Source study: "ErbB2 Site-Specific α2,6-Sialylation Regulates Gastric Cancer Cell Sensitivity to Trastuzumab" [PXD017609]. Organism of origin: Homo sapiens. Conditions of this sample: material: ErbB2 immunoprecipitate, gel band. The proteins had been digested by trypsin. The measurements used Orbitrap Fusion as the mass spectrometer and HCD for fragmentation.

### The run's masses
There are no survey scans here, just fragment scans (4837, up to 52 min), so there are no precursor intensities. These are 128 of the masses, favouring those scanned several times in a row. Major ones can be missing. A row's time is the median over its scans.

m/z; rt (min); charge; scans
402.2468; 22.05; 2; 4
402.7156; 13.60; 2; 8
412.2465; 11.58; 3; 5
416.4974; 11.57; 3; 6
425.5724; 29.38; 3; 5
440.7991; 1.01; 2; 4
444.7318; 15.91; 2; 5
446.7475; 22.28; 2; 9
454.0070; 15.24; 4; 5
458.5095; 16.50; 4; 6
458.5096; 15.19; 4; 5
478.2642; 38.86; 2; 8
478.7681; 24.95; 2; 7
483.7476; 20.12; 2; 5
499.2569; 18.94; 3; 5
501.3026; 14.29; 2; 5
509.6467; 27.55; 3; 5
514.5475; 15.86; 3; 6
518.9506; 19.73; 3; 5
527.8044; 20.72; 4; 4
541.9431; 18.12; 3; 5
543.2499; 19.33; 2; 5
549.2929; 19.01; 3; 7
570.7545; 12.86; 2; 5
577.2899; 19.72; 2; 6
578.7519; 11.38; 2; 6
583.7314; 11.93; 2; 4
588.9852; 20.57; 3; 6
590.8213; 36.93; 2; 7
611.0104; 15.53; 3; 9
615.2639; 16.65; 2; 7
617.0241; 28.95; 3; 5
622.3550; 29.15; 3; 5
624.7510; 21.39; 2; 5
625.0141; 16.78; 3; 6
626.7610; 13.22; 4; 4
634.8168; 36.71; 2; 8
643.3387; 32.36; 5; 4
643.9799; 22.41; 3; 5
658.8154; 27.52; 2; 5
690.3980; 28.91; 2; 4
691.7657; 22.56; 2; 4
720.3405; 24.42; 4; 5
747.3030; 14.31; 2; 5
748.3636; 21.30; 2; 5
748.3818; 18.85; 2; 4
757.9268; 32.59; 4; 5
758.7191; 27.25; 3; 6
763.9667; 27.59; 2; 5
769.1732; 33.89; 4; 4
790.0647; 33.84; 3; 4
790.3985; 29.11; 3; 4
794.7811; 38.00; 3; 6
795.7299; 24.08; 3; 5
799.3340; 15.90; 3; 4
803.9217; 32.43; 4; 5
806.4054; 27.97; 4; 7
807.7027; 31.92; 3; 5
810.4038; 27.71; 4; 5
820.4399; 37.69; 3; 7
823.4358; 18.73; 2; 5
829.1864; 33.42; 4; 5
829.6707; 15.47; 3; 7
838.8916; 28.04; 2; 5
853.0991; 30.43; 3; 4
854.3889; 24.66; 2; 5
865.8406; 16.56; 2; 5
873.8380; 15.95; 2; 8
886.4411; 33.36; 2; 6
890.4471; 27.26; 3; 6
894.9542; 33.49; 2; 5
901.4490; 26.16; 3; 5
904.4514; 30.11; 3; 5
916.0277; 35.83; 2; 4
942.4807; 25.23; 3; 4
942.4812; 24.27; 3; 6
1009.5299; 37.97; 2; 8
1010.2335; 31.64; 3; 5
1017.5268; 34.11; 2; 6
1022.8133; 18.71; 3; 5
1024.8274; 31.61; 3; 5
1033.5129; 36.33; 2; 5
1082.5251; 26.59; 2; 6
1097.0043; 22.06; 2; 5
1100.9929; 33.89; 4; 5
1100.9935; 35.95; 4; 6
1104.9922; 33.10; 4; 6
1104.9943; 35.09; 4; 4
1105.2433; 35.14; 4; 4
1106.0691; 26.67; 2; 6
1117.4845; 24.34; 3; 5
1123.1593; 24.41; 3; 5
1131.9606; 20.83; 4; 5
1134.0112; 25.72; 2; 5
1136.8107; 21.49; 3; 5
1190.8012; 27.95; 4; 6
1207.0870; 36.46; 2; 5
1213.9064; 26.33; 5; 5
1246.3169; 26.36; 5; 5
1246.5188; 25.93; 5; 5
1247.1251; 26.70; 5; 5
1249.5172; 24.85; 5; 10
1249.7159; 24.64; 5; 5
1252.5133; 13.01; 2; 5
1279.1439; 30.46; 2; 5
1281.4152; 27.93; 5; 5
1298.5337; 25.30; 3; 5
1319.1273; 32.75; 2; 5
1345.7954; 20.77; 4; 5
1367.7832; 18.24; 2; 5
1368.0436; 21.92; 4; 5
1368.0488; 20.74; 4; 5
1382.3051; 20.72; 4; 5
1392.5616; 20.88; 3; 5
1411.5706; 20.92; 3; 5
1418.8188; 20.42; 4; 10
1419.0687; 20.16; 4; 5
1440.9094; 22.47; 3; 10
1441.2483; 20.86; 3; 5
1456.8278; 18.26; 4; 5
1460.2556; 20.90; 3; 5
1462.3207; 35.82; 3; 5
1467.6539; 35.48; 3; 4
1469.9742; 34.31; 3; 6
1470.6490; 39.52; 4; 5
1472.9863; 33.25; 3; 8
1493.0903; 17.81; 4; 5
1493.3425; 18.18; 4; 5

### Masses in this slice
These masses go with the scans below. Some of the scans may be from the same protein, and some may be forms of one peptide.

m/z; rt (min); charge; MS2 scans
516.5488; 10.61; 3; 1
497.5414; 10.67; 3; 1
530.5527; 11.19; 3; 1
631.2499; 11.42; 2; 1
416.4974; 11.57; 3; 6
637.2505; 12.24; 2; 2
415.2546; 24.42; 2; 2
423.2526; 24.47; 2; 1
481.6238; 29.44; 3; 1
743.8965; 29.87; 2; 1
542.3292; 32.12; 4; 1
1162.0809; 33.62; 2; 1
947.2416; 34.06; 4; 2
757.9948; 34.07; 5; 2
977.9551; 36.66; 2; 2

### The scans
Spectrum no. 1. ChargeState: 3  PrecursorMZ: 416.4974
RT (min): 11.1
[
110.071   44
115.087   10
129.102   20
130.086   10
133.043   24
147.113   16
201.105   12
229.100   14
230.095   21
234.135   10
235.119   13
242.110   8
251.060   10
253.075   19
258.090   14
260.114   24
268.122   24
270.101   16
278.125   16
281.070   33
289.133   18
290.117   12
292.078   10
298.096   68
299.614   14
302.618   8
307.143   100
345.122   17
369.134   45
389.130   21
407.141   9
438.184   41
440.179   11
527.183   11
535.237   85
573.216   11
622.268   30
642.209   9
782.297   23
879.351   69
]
Top hit: AC[+57.0215]HPC[+57.0215]SPMC[+57.0215]K
Probability: 0.99
Protein: Receptor tyrosine-protein kinase erbB-2 (ERBB2, P04626)
Fragment ions: H immonium (110.07) | y1-H2O (129.10) | y1-NH3 (130.09) | C(cam) immonium (133.04) | y1 (147.11) | int PM-CO (201.11) | int PM (229.10) | int PC[+57.0215]-CO (230.10) | int HP (235.12) | int PC[+57.0215] (258.09) | y4++ (268.12) | int C[+57.0215]H-CO (270.10) | y2-H2O (289.13) | y2-NH3 (290.12) | int MC[+57.0215] (292.08) | int C[+57.0215]H (298.10) | y2 (307.14) | int PC[+57.0215]S (345.12) | b3 (369.13) | int PMC[+57.0215] (389.13) | y3 (438.18) | y7++ (440.18) | y4 (535.24) | int PC[+57.0215]SPM (573.22) | y5 (622.27) | y6 (782.30) | y7 (879.35)

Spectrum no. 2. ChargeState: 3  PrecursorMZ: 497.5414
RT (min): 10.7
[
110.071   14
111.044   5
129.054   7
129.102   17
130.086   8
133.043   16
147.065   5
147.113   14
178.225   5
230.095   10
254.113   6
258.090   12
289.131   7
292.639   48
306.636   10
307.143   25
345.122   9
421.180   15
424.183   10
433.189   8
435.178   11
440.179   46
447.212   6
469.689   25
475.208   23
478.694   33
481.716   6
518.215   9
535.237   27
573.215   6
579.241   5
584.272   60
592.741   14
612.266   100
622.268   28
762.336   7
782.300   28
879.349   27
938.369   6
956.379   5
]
Compared with scan 1, this peptide measures about 243.13 Da heavier. Recurring here: that scan's y1, y2, y4, y5, y6, y7 and y7++. Shifted by that mass: that scan's b3 to 612.27 (b5 here).
Top hit: SRAC[+57.0215]HPC[+57.0215]SPMC[+57.0215]K
Probability: 0.99
Protein: Receptor tyrosine-protein kinase erbB-2 (ERBB2, P04626)
Fragment ions: H immonium (110.07) | y1-H2O (129.10) | y1-NH3 (130.09) | C(cam) immonium (133.04) | y1 (147.11) | int PC[+57.0215]-CO (230.10) | int PC[+57.0215] (258.09) | y2-H2O (289.13) | b5++ (306.64) | y2 (307.14) | int PC[+57.0215]S (345.12) | b7++ (435.18) | y7++ (440.18) | a4 (447.21) | b8-H2O++ (469.69) | b4 (475.21) | b8++ (478.69) | y4-NH3 (518.22) | y4 (535.24) | int PC[+57.0215]SPM (573.22) | a5 (584.27) | b10++ (592.74) | b5 (612.27) | y5 (622.27) | y6 (782.30) | y7 (879.35) | b8-H2O (938.37) | b8 (956.38)

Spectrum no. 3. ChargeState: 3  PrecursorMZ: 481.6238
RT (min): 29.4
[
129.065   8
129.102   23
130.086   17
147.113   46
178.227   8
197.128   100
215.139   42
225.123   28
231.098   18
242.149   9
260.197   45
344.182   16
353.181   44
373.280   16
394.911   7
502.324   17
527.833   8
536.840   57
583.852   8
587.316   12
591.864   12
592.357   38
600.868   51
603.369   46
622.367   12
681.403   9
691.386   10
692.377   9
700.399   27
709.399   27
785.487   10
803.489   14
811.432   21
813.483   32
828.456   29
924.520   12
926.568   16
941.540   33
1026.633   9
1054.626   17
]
Top hit: ELQLRSLTEILK
Probability: 0.99
Protein: Receptor tyrosine-protein kinase erbB-2 (ERBB2, P04626)
Fragment ions: y1-H2O (129.10) | y1-NH3 (130.09) | y1 (147.11) | a2 (215.14) | b2-H2O (225.12) | int TE (231.10) | int LQ (242.15) | y2 (260.20) | int LTE (344.18) | b3-H2O (353.18) | y3 (373.28) | y4 (502.32) | y9-H2O++ (527.83) | y9++ (536.84) | y10-H2O++ (591.86) | y10-NH3++ (592.36) | y10++ (600.87) | y5 (603.37) | b5-H2O (622.37) | b6-H2O (709.40) | y7 (803.49) | b8-NH3 (924.52) | b8 (941.54)

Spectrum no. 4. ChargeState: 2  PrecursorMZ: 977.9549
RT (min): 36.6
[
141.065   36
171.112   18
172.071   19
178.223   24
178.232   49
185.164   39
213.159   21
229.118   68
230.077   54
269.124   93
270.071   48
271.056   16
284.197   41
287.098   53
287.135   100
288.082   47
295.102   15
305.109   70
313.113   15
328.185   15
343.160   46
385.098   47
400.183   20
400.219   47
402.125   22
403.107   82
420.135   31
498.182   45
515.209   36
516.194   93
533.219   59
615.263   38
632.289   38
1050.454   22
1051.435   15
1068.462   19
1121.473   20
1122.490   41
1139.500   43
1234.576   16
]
Top hit: GTQLFEDNYALAVLDNGD
Probability: 0.90
Protein: Receptor tyrosine-protein kinase erbB-2 (ERBB2, P04626)
Fragment ions: b2-H2O (141.07) | int AV (171.11) | int NG (172.07) | int VL-CO (185.16) | int VL (213.16) | int LD (229.12) | int DN (230.08) | b3-H2O (269.12) | int LAV (284.20) | y3-H2O (287.10) | b3 (287.14) | y3-NH3 (288.08) | y3 (305.11) | int VLD (328.19) | int LDN (343.16) | int LDNG (400.18) | b4 (400.22) | y4-H2O (402.13) | y4-NH3 (403.11) | y4 (420.14) | y5-H2O (515.21) | y5-NH3 (516.19) | y5 (533.22) | y6-NH3 (615.26) | y6 (632.29) | b9-H2O (1050.45) | b9-NH3 (1051.44) | b9 (1068.46) | b10 (1139.50) | b11-H2O (1234.58)

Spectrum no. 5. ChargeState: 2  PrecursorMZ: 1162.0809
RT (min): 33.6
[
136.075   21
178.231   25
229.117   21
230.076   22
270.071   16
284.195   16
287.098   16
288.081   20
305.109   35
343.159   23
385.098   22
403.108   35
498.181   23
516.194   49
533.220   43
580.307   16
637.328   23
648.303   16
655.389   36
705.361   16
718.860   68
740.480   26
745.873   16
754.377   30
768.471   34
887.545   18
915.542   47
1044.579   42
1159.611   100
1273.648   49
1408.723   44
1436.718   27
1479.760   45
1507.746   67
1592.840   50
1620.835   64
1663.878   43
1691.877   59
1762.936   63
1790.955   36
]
Compared with scan 4, the neutral mass is about 368.25 Da heavier. Recurring here: that scan's y3 and y5. Shifted by that mass: that scan's b3 to 655.39 (b6 here), b4 to 768.47 (b7 here), b9 to 1436.72 (b12 here), b10 to 1507.75 (b13 here).
Top hit: IVRGTQLFEDNYALAVLDNGD
Probability: 0.99
Protein: Receptor tyrosine-protein kinase erbB-2 (ERBB2, P04626)
Fragment ions: Y immonium (136.08) | int LD (229.12) | int DN (230.08) | int LAV (284.20) | y3-H2O (287.10) | y3-NH3 (288.08) | y3 (305.11) | int LDN (343.16) | y4-NH3 (403.11) | y5-NH3 (516.19) | y5 (533.22) | b10++ (580.31) | b11++ (637.33) | b6 (655.39) | b12++ (718.86) | a7 (740.48) | b13-NH3++ (745.87) | b13++ (754.38) | b7 (768.47) | a8 (887.55) | b8 (915.54) | b9 (1044.58) | b10 (1159.61) | b11 (1273.65) | a12 (1408.72) | b12 (1436.72) | a13 (1479.76) | b13 (1507.75) | a14 (1592.84) | b14 (1620.84) | a15 (1663.88) | b15 (1691.88) | a16 (1762.94) | b16 (1790.96)

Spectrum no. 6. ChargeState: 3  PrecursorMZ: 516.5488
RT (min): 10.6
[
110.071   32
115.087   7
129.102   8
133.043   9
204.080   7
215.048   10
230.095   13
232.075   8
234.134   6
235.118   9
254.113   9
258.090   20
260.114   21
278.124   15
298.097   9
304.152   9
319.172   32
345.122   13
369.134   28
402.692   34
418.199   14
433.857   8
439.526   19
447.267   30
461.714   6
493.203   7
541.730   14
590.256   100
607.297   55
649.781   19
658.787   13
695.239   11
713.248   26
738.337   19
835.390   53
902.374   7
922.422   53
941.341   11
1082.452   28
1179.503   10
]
Compared with scan 1, this peptide measures about 300.15 Da heavier. Shared peaks include scan 1's b3. Moved by the same mass, divided by the ion's charge: that scan's y1 to 447.27 (y4 here), y2 to 607.30 (y5 here), y3 to 738.34 (y6 here), y4 to 835.39 (y7 here), y4++ to 418.20 (y7++ here).
Top hit: AC[+57.0215]HPC[+57.0215]SPMC[+57.0215]KGSR
Probability: 0.99
Protein: Receptor tyrosine-protein kinase erbB-2 (ERBB2, P04626)
Fragment ions: H immonium (110.07) | C(cam) immonium (133.04) | a2 (204.08) | int PC[+57.0215]-CO (230.10) | b2 (232.08) | int HP (235.12) | int PC[+57.0215] (258.09) | int C[+57.0215]H (298.10) | y5++ (304.15) | y3 (319.17) | int PC[+57.0215]S (345.12) | b3 (369.13) | y7++ (418.20) | y11+++ (439.53) | y4 (447.27) | y8++ (461.71) | y9++ (541.73) | y10++ (590.26) | y5 (607.30) | y11-H2O++ (649.78) | y11++ (658.79) | b6-H2O (695.24) | b6 (713.25) | y6 (738.34) | y7 (835.39) | y8 (922.42) | b8 (941.34) | y9 (1082.45) | y10 (1179.50)

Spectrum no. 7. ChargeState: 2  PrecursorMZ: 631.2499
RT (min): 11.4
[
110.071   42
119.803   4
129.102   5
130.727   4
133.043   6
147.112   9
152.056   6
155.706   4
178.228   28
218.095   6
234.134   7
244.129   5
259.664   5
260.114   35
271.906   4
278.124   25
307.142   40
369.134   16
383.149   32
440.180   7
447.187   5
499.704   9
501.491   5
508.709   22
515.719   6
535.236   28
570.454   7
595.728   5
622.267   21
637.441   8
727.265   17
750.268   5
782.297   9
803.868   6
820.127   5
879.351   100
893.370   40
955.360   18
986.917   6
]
Against scan 1, the neutral mass is about 14.01 Da heavier. Shared peaks include scan 1's y1, y2, y4, y5, y6, y7 and y7++. Moved by the same mass: that scan's b3 to 383.15.
Top hit: AC[+71.0371]HPC[+57.0215]SPMC[+57.0215]K
Probability: 0.90
Protein: Receptor tyrosine-protein kinase erbB-2 (ERBB2, P04626)
Fragment ions: H immonium (110.07) | y1-H2O (129.10) | C(cam) immonium (133.04) | y1 (147.11) | a2 (218.10) | y2 (307.14) | b3 (383.15) | y7++ (440.18) | y8-H2O++ (499.70) | y8++ (508.71) | y4 (535.24) | y9++ (595.73) | y5 (622.27) | b6 (727.27) | y6 (782.30) | y7 (879.35) | b8 (955.36)

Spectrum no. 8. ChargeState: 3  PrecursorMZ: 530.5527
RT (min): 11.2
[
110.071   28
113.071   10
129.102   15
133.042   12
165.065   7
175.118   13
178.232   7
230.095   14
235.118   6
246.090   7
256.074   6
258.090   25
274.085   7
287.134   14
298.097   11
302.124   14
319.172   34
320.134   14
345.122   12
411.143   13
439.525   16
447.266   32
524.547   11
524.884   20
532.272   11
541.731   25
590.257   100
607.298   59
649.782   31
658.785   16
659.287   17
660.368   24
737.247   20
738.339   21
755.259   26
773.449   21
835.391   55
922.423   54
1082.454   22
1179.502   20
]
Compared with scan 6, the neutral mass is about 42.01 Da heavier. Shared peaks include scan 6's y7, y8, y9, y9++, y10, y10++, y11++ and y11+++. Moved by the same mass: scan 6's b2 to 274.09, b3 to 411.14, b6 to 755.26.
Top hit: [+42.0106]-AC[+57.0215]HPC[+57.0215]SPMC[+57.0215]KGSR
Probability: 0.90
Protein: Receptor tyrosine-protein kinase erbB-2 (ERBB2, P04626)
Fragment ions: H immonium (110.07) | C(cam) immonium (133.04) | y1 (175.12) | int PC[+57.0215]-CO (230.10) | int HP (235.12) | a2 (246.09) | b2-H2O (256.07) | int PC[+57.0215] (258.09) | b2 (274.09) | int C[+57.0215]H (298.10) | y3 (319.17) | int PC[+57.0215]S (345.12) | b3 (411.14) | y11+++ (439.53) | y4 (447.27) | precursor-H2O+++ (524.55) | precursor-H2O+++ isotope (524.88) | y9++ (541.73) | y10++ (590.26) | y5 (607.30) | y11-H2O++ (649.78) | y11++ (658.79) | y11++ isotope (659.29) | b6-H2O (737.25) | y6 (738.34) | b6 (755.26) | y7 (835.39) | y8 (922.42) | y9 (1082.45) | y10 (1179.50)

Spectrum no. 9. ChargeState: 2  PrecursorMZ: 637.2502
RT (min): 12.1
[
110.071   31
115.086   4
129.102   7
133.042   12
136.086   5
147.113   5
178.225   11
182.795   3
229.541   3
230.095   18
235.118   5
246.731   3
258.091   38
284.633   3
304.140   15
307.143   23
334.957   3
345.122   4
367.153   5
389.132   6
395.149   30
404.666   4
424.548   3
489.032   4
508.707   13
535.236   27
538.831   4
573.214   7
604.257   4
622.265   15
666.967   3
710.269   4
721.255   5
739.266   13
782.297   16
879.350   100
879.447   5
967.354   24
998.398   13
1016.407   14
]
Against scan 1, this peptide measures about 26.02 Da heavier. Shared peaks include that scan's y1, y2, y4, y5, y6 and y7. Shifted by that mass: scan 1's b3 to 395.15.
Top hit: [+26.0157]-AC[+57.0215]HPC[+57.0215]SPMC[+57.0215]K
Probability: 0.90
Protein: Receptor tyrosine-protein kinase erbB-2 (ERBB2, P04626)
Fragment ions: H immonium (110.07) | y1-H2O (129.10) | C(cam) immonium (133.04) | y1 (147.11) | a2 (230.10) | int HP (235.12) | b2 (258.09) | y2 (307.14) | int PC[+57.0215]S (345.12) | a3 (367.15) | int PMC[+57.0215] (389.13) | b3 (395.15) | y8++ (508.71) | y4 (535.24) | int PC[+57.0215]SPM (573.21) | y5-H2O (604.26) | y5 (622.27) | b6-H2O (721.26) | b6 (739.27) | y6 (782.30) | y7 (879.35) | b8 (967.35) | y8-H2O (998.40) | y8 (1016.41)

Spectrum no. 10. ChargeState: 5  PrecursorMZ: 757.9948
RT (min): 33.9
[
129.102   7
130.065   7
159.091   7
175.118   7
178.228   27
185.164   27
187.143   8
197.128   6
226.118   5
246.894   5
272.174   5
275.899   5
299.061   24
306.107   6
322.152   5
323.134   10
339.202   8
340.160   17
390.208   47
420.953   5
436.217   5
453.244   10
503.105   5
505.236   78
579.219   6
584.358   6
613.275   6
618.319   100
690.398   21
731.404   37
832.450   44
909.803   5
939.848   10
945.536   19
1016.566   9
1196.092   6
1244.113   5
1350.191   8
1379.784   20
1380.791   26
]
Top hit: NPQLC[+57.0215]YQDTILWKDIFHKNNQLALTLIDTNR
Probability: 0.90
Protein: Receptor tyrosine-protein kinase erbB-2 (ERBB2, P04626)
Fragment ions: W immonium (159.09) | y1 (175.12) | int PQ (226.12) | b3-H2O (322.15) | b3-NH3 (323.13) | int PQL (339.20) | b3 (340.16) | y3 (390.21) | b4-NH3 (436.22) | b4 (453.24) | y4 (505.24) | b5 (613.28) | y5 (618.32) | y6 (731.40) | y7 (832.45) | y8 (945.54) | y9 (1016.57)

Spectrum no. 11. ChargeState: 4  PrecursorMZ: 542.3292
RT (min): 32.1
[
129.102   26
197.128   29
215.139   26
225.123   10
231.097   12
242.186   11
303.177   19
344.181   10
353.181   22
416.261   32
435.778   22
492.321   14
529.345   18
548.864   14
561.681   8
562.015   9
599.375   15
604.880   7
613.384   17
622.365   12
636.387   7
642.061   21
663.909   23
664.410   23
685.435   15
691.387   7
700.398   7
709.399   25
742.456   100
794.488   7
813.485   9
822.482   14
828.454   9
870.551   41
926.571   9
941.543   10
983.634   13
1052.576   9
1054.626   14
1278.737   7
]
Against scan 3, the neutral mass is about 723.44 Da heavier. Shared peaks include scan 3's b8. Shifted by that mass: that scan's y1 to 870.55 (y8 here), y2 to 983.63 (y9 here).
Top hit: ELQLRSLTEILKGGVLIQR
Probability: 0.99
Protein: Receptor tyrosine-protein kinase erbB-2 (ERBB2, P04626)
Fragment ions: a2 (215.14) | b2-H2O (225.12) | int TE (231.10) | int LK (242.19) | y2 (303.18) | int LTE (344.18) | b3-H2O (353.18) | y3 (416.26) | y8++ (435.78) | y9++ (492.32) | y4 (529.35) | y10++ (548.86) | y15+++ (561.68) | y15+++ isotope (562.02) | y16+++ (599.38) | y11++ (613.38) | b5-H2O (622.37) | y17+++ (642.06) | y12++ (663.91) | y12++ isotope (664.41) | y6 (685.44) | b6-H2O (709.40) | y7 (742.46) | b7-H2O (822.48) | y8 (870.55) | b8 (941.54) | y9 (983.63) | b9-H2O (1052.58) | b11-H2O (1278.74)

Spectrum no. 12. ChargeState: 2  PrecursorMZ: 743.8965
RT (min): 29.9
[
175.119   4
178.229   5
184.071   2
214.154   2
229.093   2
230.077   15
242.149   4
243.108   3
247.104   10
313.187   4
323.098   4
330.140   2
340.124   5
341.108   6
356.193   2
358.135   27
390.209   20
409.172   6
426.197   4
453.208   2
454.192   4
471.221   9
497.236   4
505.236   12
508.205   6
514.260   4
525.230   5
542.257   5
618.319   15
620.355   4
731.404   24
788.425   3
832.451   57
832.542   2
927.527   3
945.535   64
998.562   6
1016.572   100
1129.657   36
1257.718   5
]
Relative to scan 10, the neutral mass is about 2299.16 Da lighter. Shared peaks include scan 10's y1, y3, y4, y5, y6, y7, y8 and y9.
Top hit: NN[+0.9840]QLALTLIDTNR
Probability: 0.80
Next best: N[+0.9840]NQLALTLIDTNR - 0.15
Protein: Receptor tyrosine-protein kinase erbB-2 (ERBB2, P04626)
Fragment ions, taking the likeliest candidate: y1 (175.12) | int QL-CO (214.15) | b2 (230.08) | int QL (242.15) | int QLA (313.19) | a3 (330.14) | b3-H2O (340.12) | b3-NH3 (341.11) | b3 (358.14) | y3 (390.21) | b4-H2O (453.21) | b4-NH3 (454.19) | b4 (471.22) | y4 (505.24) | a5 (514.26) | b5-NH3 (525.23) | b5 (542.26) | y5 (618.32) | y11-H2O++ (620.36) | y6 (731.40) | y7 (832.45) | y8-H2O (927.53) | y8 (945.54) | y9-H2O (998.56) | y9 (1016.57) | y10 (1129.66) | y11 (1257.72)

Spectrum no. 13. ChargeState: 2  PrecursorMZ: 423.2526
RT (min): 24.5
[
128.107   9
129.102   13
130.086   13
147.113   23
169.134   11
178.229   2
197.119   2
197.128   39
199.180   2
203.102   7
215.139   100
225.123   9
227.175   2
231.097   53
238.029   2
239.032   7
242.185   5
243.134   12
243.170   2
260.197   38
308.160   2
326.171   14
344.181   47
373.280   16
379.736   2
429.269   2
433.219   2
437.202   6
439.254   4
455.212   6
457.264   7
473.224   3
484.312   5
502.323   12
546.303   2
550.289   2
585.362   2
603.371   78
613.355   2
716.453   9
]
Compared with scan 3, the neutral mass is about 597.36 Da lighter. Recurring here: scan 3's y1, y2, y3, y4 and y5. Shifted by that mass: scan 3's b8 to 344.18 (b3 here).
Top hit: [+42.0106]-SLTEILK
Probability: 0.90
Protein: Receptor tyrosine-protein kinase erbB-2 (ERBB2, P04626) (or a close relative)
Fragment ions: y1-H2O (129.10) | y1-NH3 (130.09) | y1 (147.11) | int IL-CO (199.18) | int TE-CO (203.10) | a2 (215.14) | b2-H2O (225.12) | int IL (227.18) | int TE (231.10) | y2-H2O (242.19) | b2 (243.13) | y2-NH3 (243.17) | y2 (260.20) | b3-H2O (326.17) | b3 (344.18) | y3 (373.28) | b4-H2O (455.21) | int LTEI (457.26) | b4 (473.22) | y4-H2O (484.31) | y4 (502.32) | y5-H2O (585.36) | y5 (603.37) | y6 (716.45)

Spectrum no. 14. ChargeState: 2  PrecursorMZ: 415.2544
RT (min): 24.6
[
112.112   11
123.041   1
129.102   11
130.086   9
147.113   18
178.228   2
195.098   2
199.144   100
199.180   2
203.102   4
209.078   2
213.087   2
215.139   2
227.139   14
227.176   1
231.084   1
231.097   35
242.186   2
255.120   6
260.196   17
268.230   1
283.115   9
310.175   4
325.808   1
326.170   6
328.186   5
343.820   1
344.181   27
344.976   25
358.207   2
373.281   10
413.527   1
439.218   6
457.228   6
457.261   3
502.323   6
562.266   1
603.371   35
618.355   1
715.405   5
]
Relative to scan 13, the neutral mass is about 16.00 Da lighter. Recurring here: that scan's y1, y2, y3, y4 and y5. Moved by the same mass: scan 13's b2 to 227.14, b3 to 328.19, b4 to 457.23.
Top hit: [+26.0157]-SLTEILK
Probability: 0.85
Protein: Receptor tyrosine-protein kinase erbB-2 (ERBB2, P04626) (or a close relative)
Fragment ions: y1-H2O (129.10) | y1-NH3 (130.09) | y1 (147.11) | a2 (199.14) | int IL-CO (199.18) | int TE-CO (203.10) | int TE-H2O (213.09) | int LT (215.14) | b2 (227.14) | int IL (227.18) | int TE (231.10) | y2-H2O (242.19) | y2 (260.20) | b3-H2O (310.18) | int LTE-H2O (326.17) | b3 (328.19) | int LTE (344.18) | y3 (373.28) | b4-H2O (439.22) | b4 (457.23) | y4 (502.32) | y5 (603.37)

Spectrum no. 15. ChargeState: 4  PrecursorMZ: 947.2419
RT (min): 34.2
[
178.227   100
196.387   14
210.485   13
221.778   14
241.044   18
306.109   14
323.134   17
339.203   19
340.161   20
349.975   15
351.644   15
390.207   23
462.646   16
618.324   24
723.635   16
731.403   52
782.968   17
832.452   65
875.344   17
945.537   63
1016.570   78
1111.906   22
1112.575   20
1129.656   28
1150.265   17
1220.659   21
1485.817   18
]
The same neutral mass as scan 10, in a different charge state and at about the same time. Shared peaks include scan 10's b3, y3, y5, y6, y7, y8 and y9.
Top hit: NPQLC[+57.0215]YQDTILWKDIFHKNNQLALTLIDTNR
Probability: 0.90
Protein: Receptor tyrosine-protein kinase erbB-2 (ERBB2, P04626)
Fragment ions: b3-NH3 (323.13) | int PQL (339.20) | b3 (340.16) | y3 (390.21) | y5 (618.32) | y6 (731.40) | y7 (832.45) | y8 (945.54) | y9 (1016.57) | y27+++ (1111.91) | y10 (1129.66) | y20++ (1220.66)

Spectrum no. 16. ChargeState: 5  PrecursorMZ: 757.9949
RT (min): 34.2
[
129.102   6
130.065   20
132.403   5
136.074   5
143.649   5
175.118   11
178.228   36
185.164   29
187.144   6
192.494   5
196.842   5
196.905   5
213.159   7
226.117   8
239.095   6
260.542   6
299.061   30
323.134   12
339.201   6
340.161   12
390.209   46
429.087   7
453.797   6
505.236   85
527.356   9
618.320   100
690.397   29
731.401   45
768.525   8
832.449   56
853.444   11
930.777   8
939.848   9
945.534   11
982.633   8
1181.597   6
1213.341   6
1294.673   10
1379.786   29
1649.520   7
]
Same neutral mass as scan 15, in a different charge state and at about the same time. The peaks in common include that scan's b3, y3, y5, y6, y7 and y8.
Top hit: NPQLC[+57.0215]YQDTILWKDIFHKNNQLALTLIDTNR
Probability: 0.90
Protein: Receptor tyrosine-protein kinase erbB-2 (ERBB2, P04626)
Fragment ions: Y immonium (136.07) | y1 (175.12) | int PQ (226.12) | b3-NH3 (323.13) | int PQL (339.20) | b3 (340.16) | y3 (390.21) | y4 (505.24) | y5 (618.32) | y6 (731.40) | y7 (832.45) | y8 (945.53)

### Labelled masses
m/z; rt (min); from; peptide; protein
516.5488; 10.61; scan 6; AC[+57.0215]HPC[+57.0215]SPMC[+57.0215]KGSR; ERBB2
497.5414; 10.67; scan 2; SRAC[+57.0215]HPC[+57.0215]SPMC[+57.0215]K; ERBB2
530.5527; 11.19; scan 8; [+42.0106]-AC[+57.0215]HPC[+57.0215]SPMC[+57.0215]KGSR; ERBB2
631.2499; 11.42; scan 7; AC[+71.0371]HPC[+57.0215]SPMC[+57.0215]K; ERBB2
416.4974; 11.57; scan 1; AC[+57.0215]HPC[+57.0215]SPMC[+57.0215]K; ERBB2
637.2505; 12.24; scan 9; [+26.0157]-AC[+57.0215]HPC[+57.0215]SPMC[+57.0215]K; ERBB2
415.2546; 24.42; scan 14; [+26.0157]-SLTEILK; ERBB2 (or a close relative)
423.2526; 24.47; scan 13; [+42.0106]-SLTEILK; ERBB2 (or a close relative)
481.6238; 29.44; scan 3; ELQLRSLTEILK; ERBB2
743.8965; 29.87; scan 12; NN[+0.9840]QLALTLIDTNR (site uncertain); ERBB2
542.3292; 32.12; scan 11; ELQLRSLTEILKGGVLIQR; ERBB2
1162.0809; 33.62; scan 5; IVRGTQLFEDNYALAVLDNGD; ERBB2
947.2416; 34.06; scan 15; NPQLC[+57.0215]YQDTILWKDIFHKNNQLALTLIDTNR; ERBB2
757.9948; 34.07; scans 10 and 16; NPQLC[+57.0215]YQDTILWKDIFHKNNQLALTLIDTNR; ERBB2
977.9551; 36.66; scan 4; GTQLFEDNYALAVLDNGD; ERBB2

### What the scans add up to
- Scans 1, 2, 3, 4, 5, 6, 7, 8, 9, 10, 11, 12, 13, 14, 15 and 16: 10 peptides of Receptor tyrosine-protein kinase erbB-2 (ERBB2, P04626). These scans cover residues 101-121 and 139-203 of its 1255 residues. 1 of the peptides could also come from a close relative.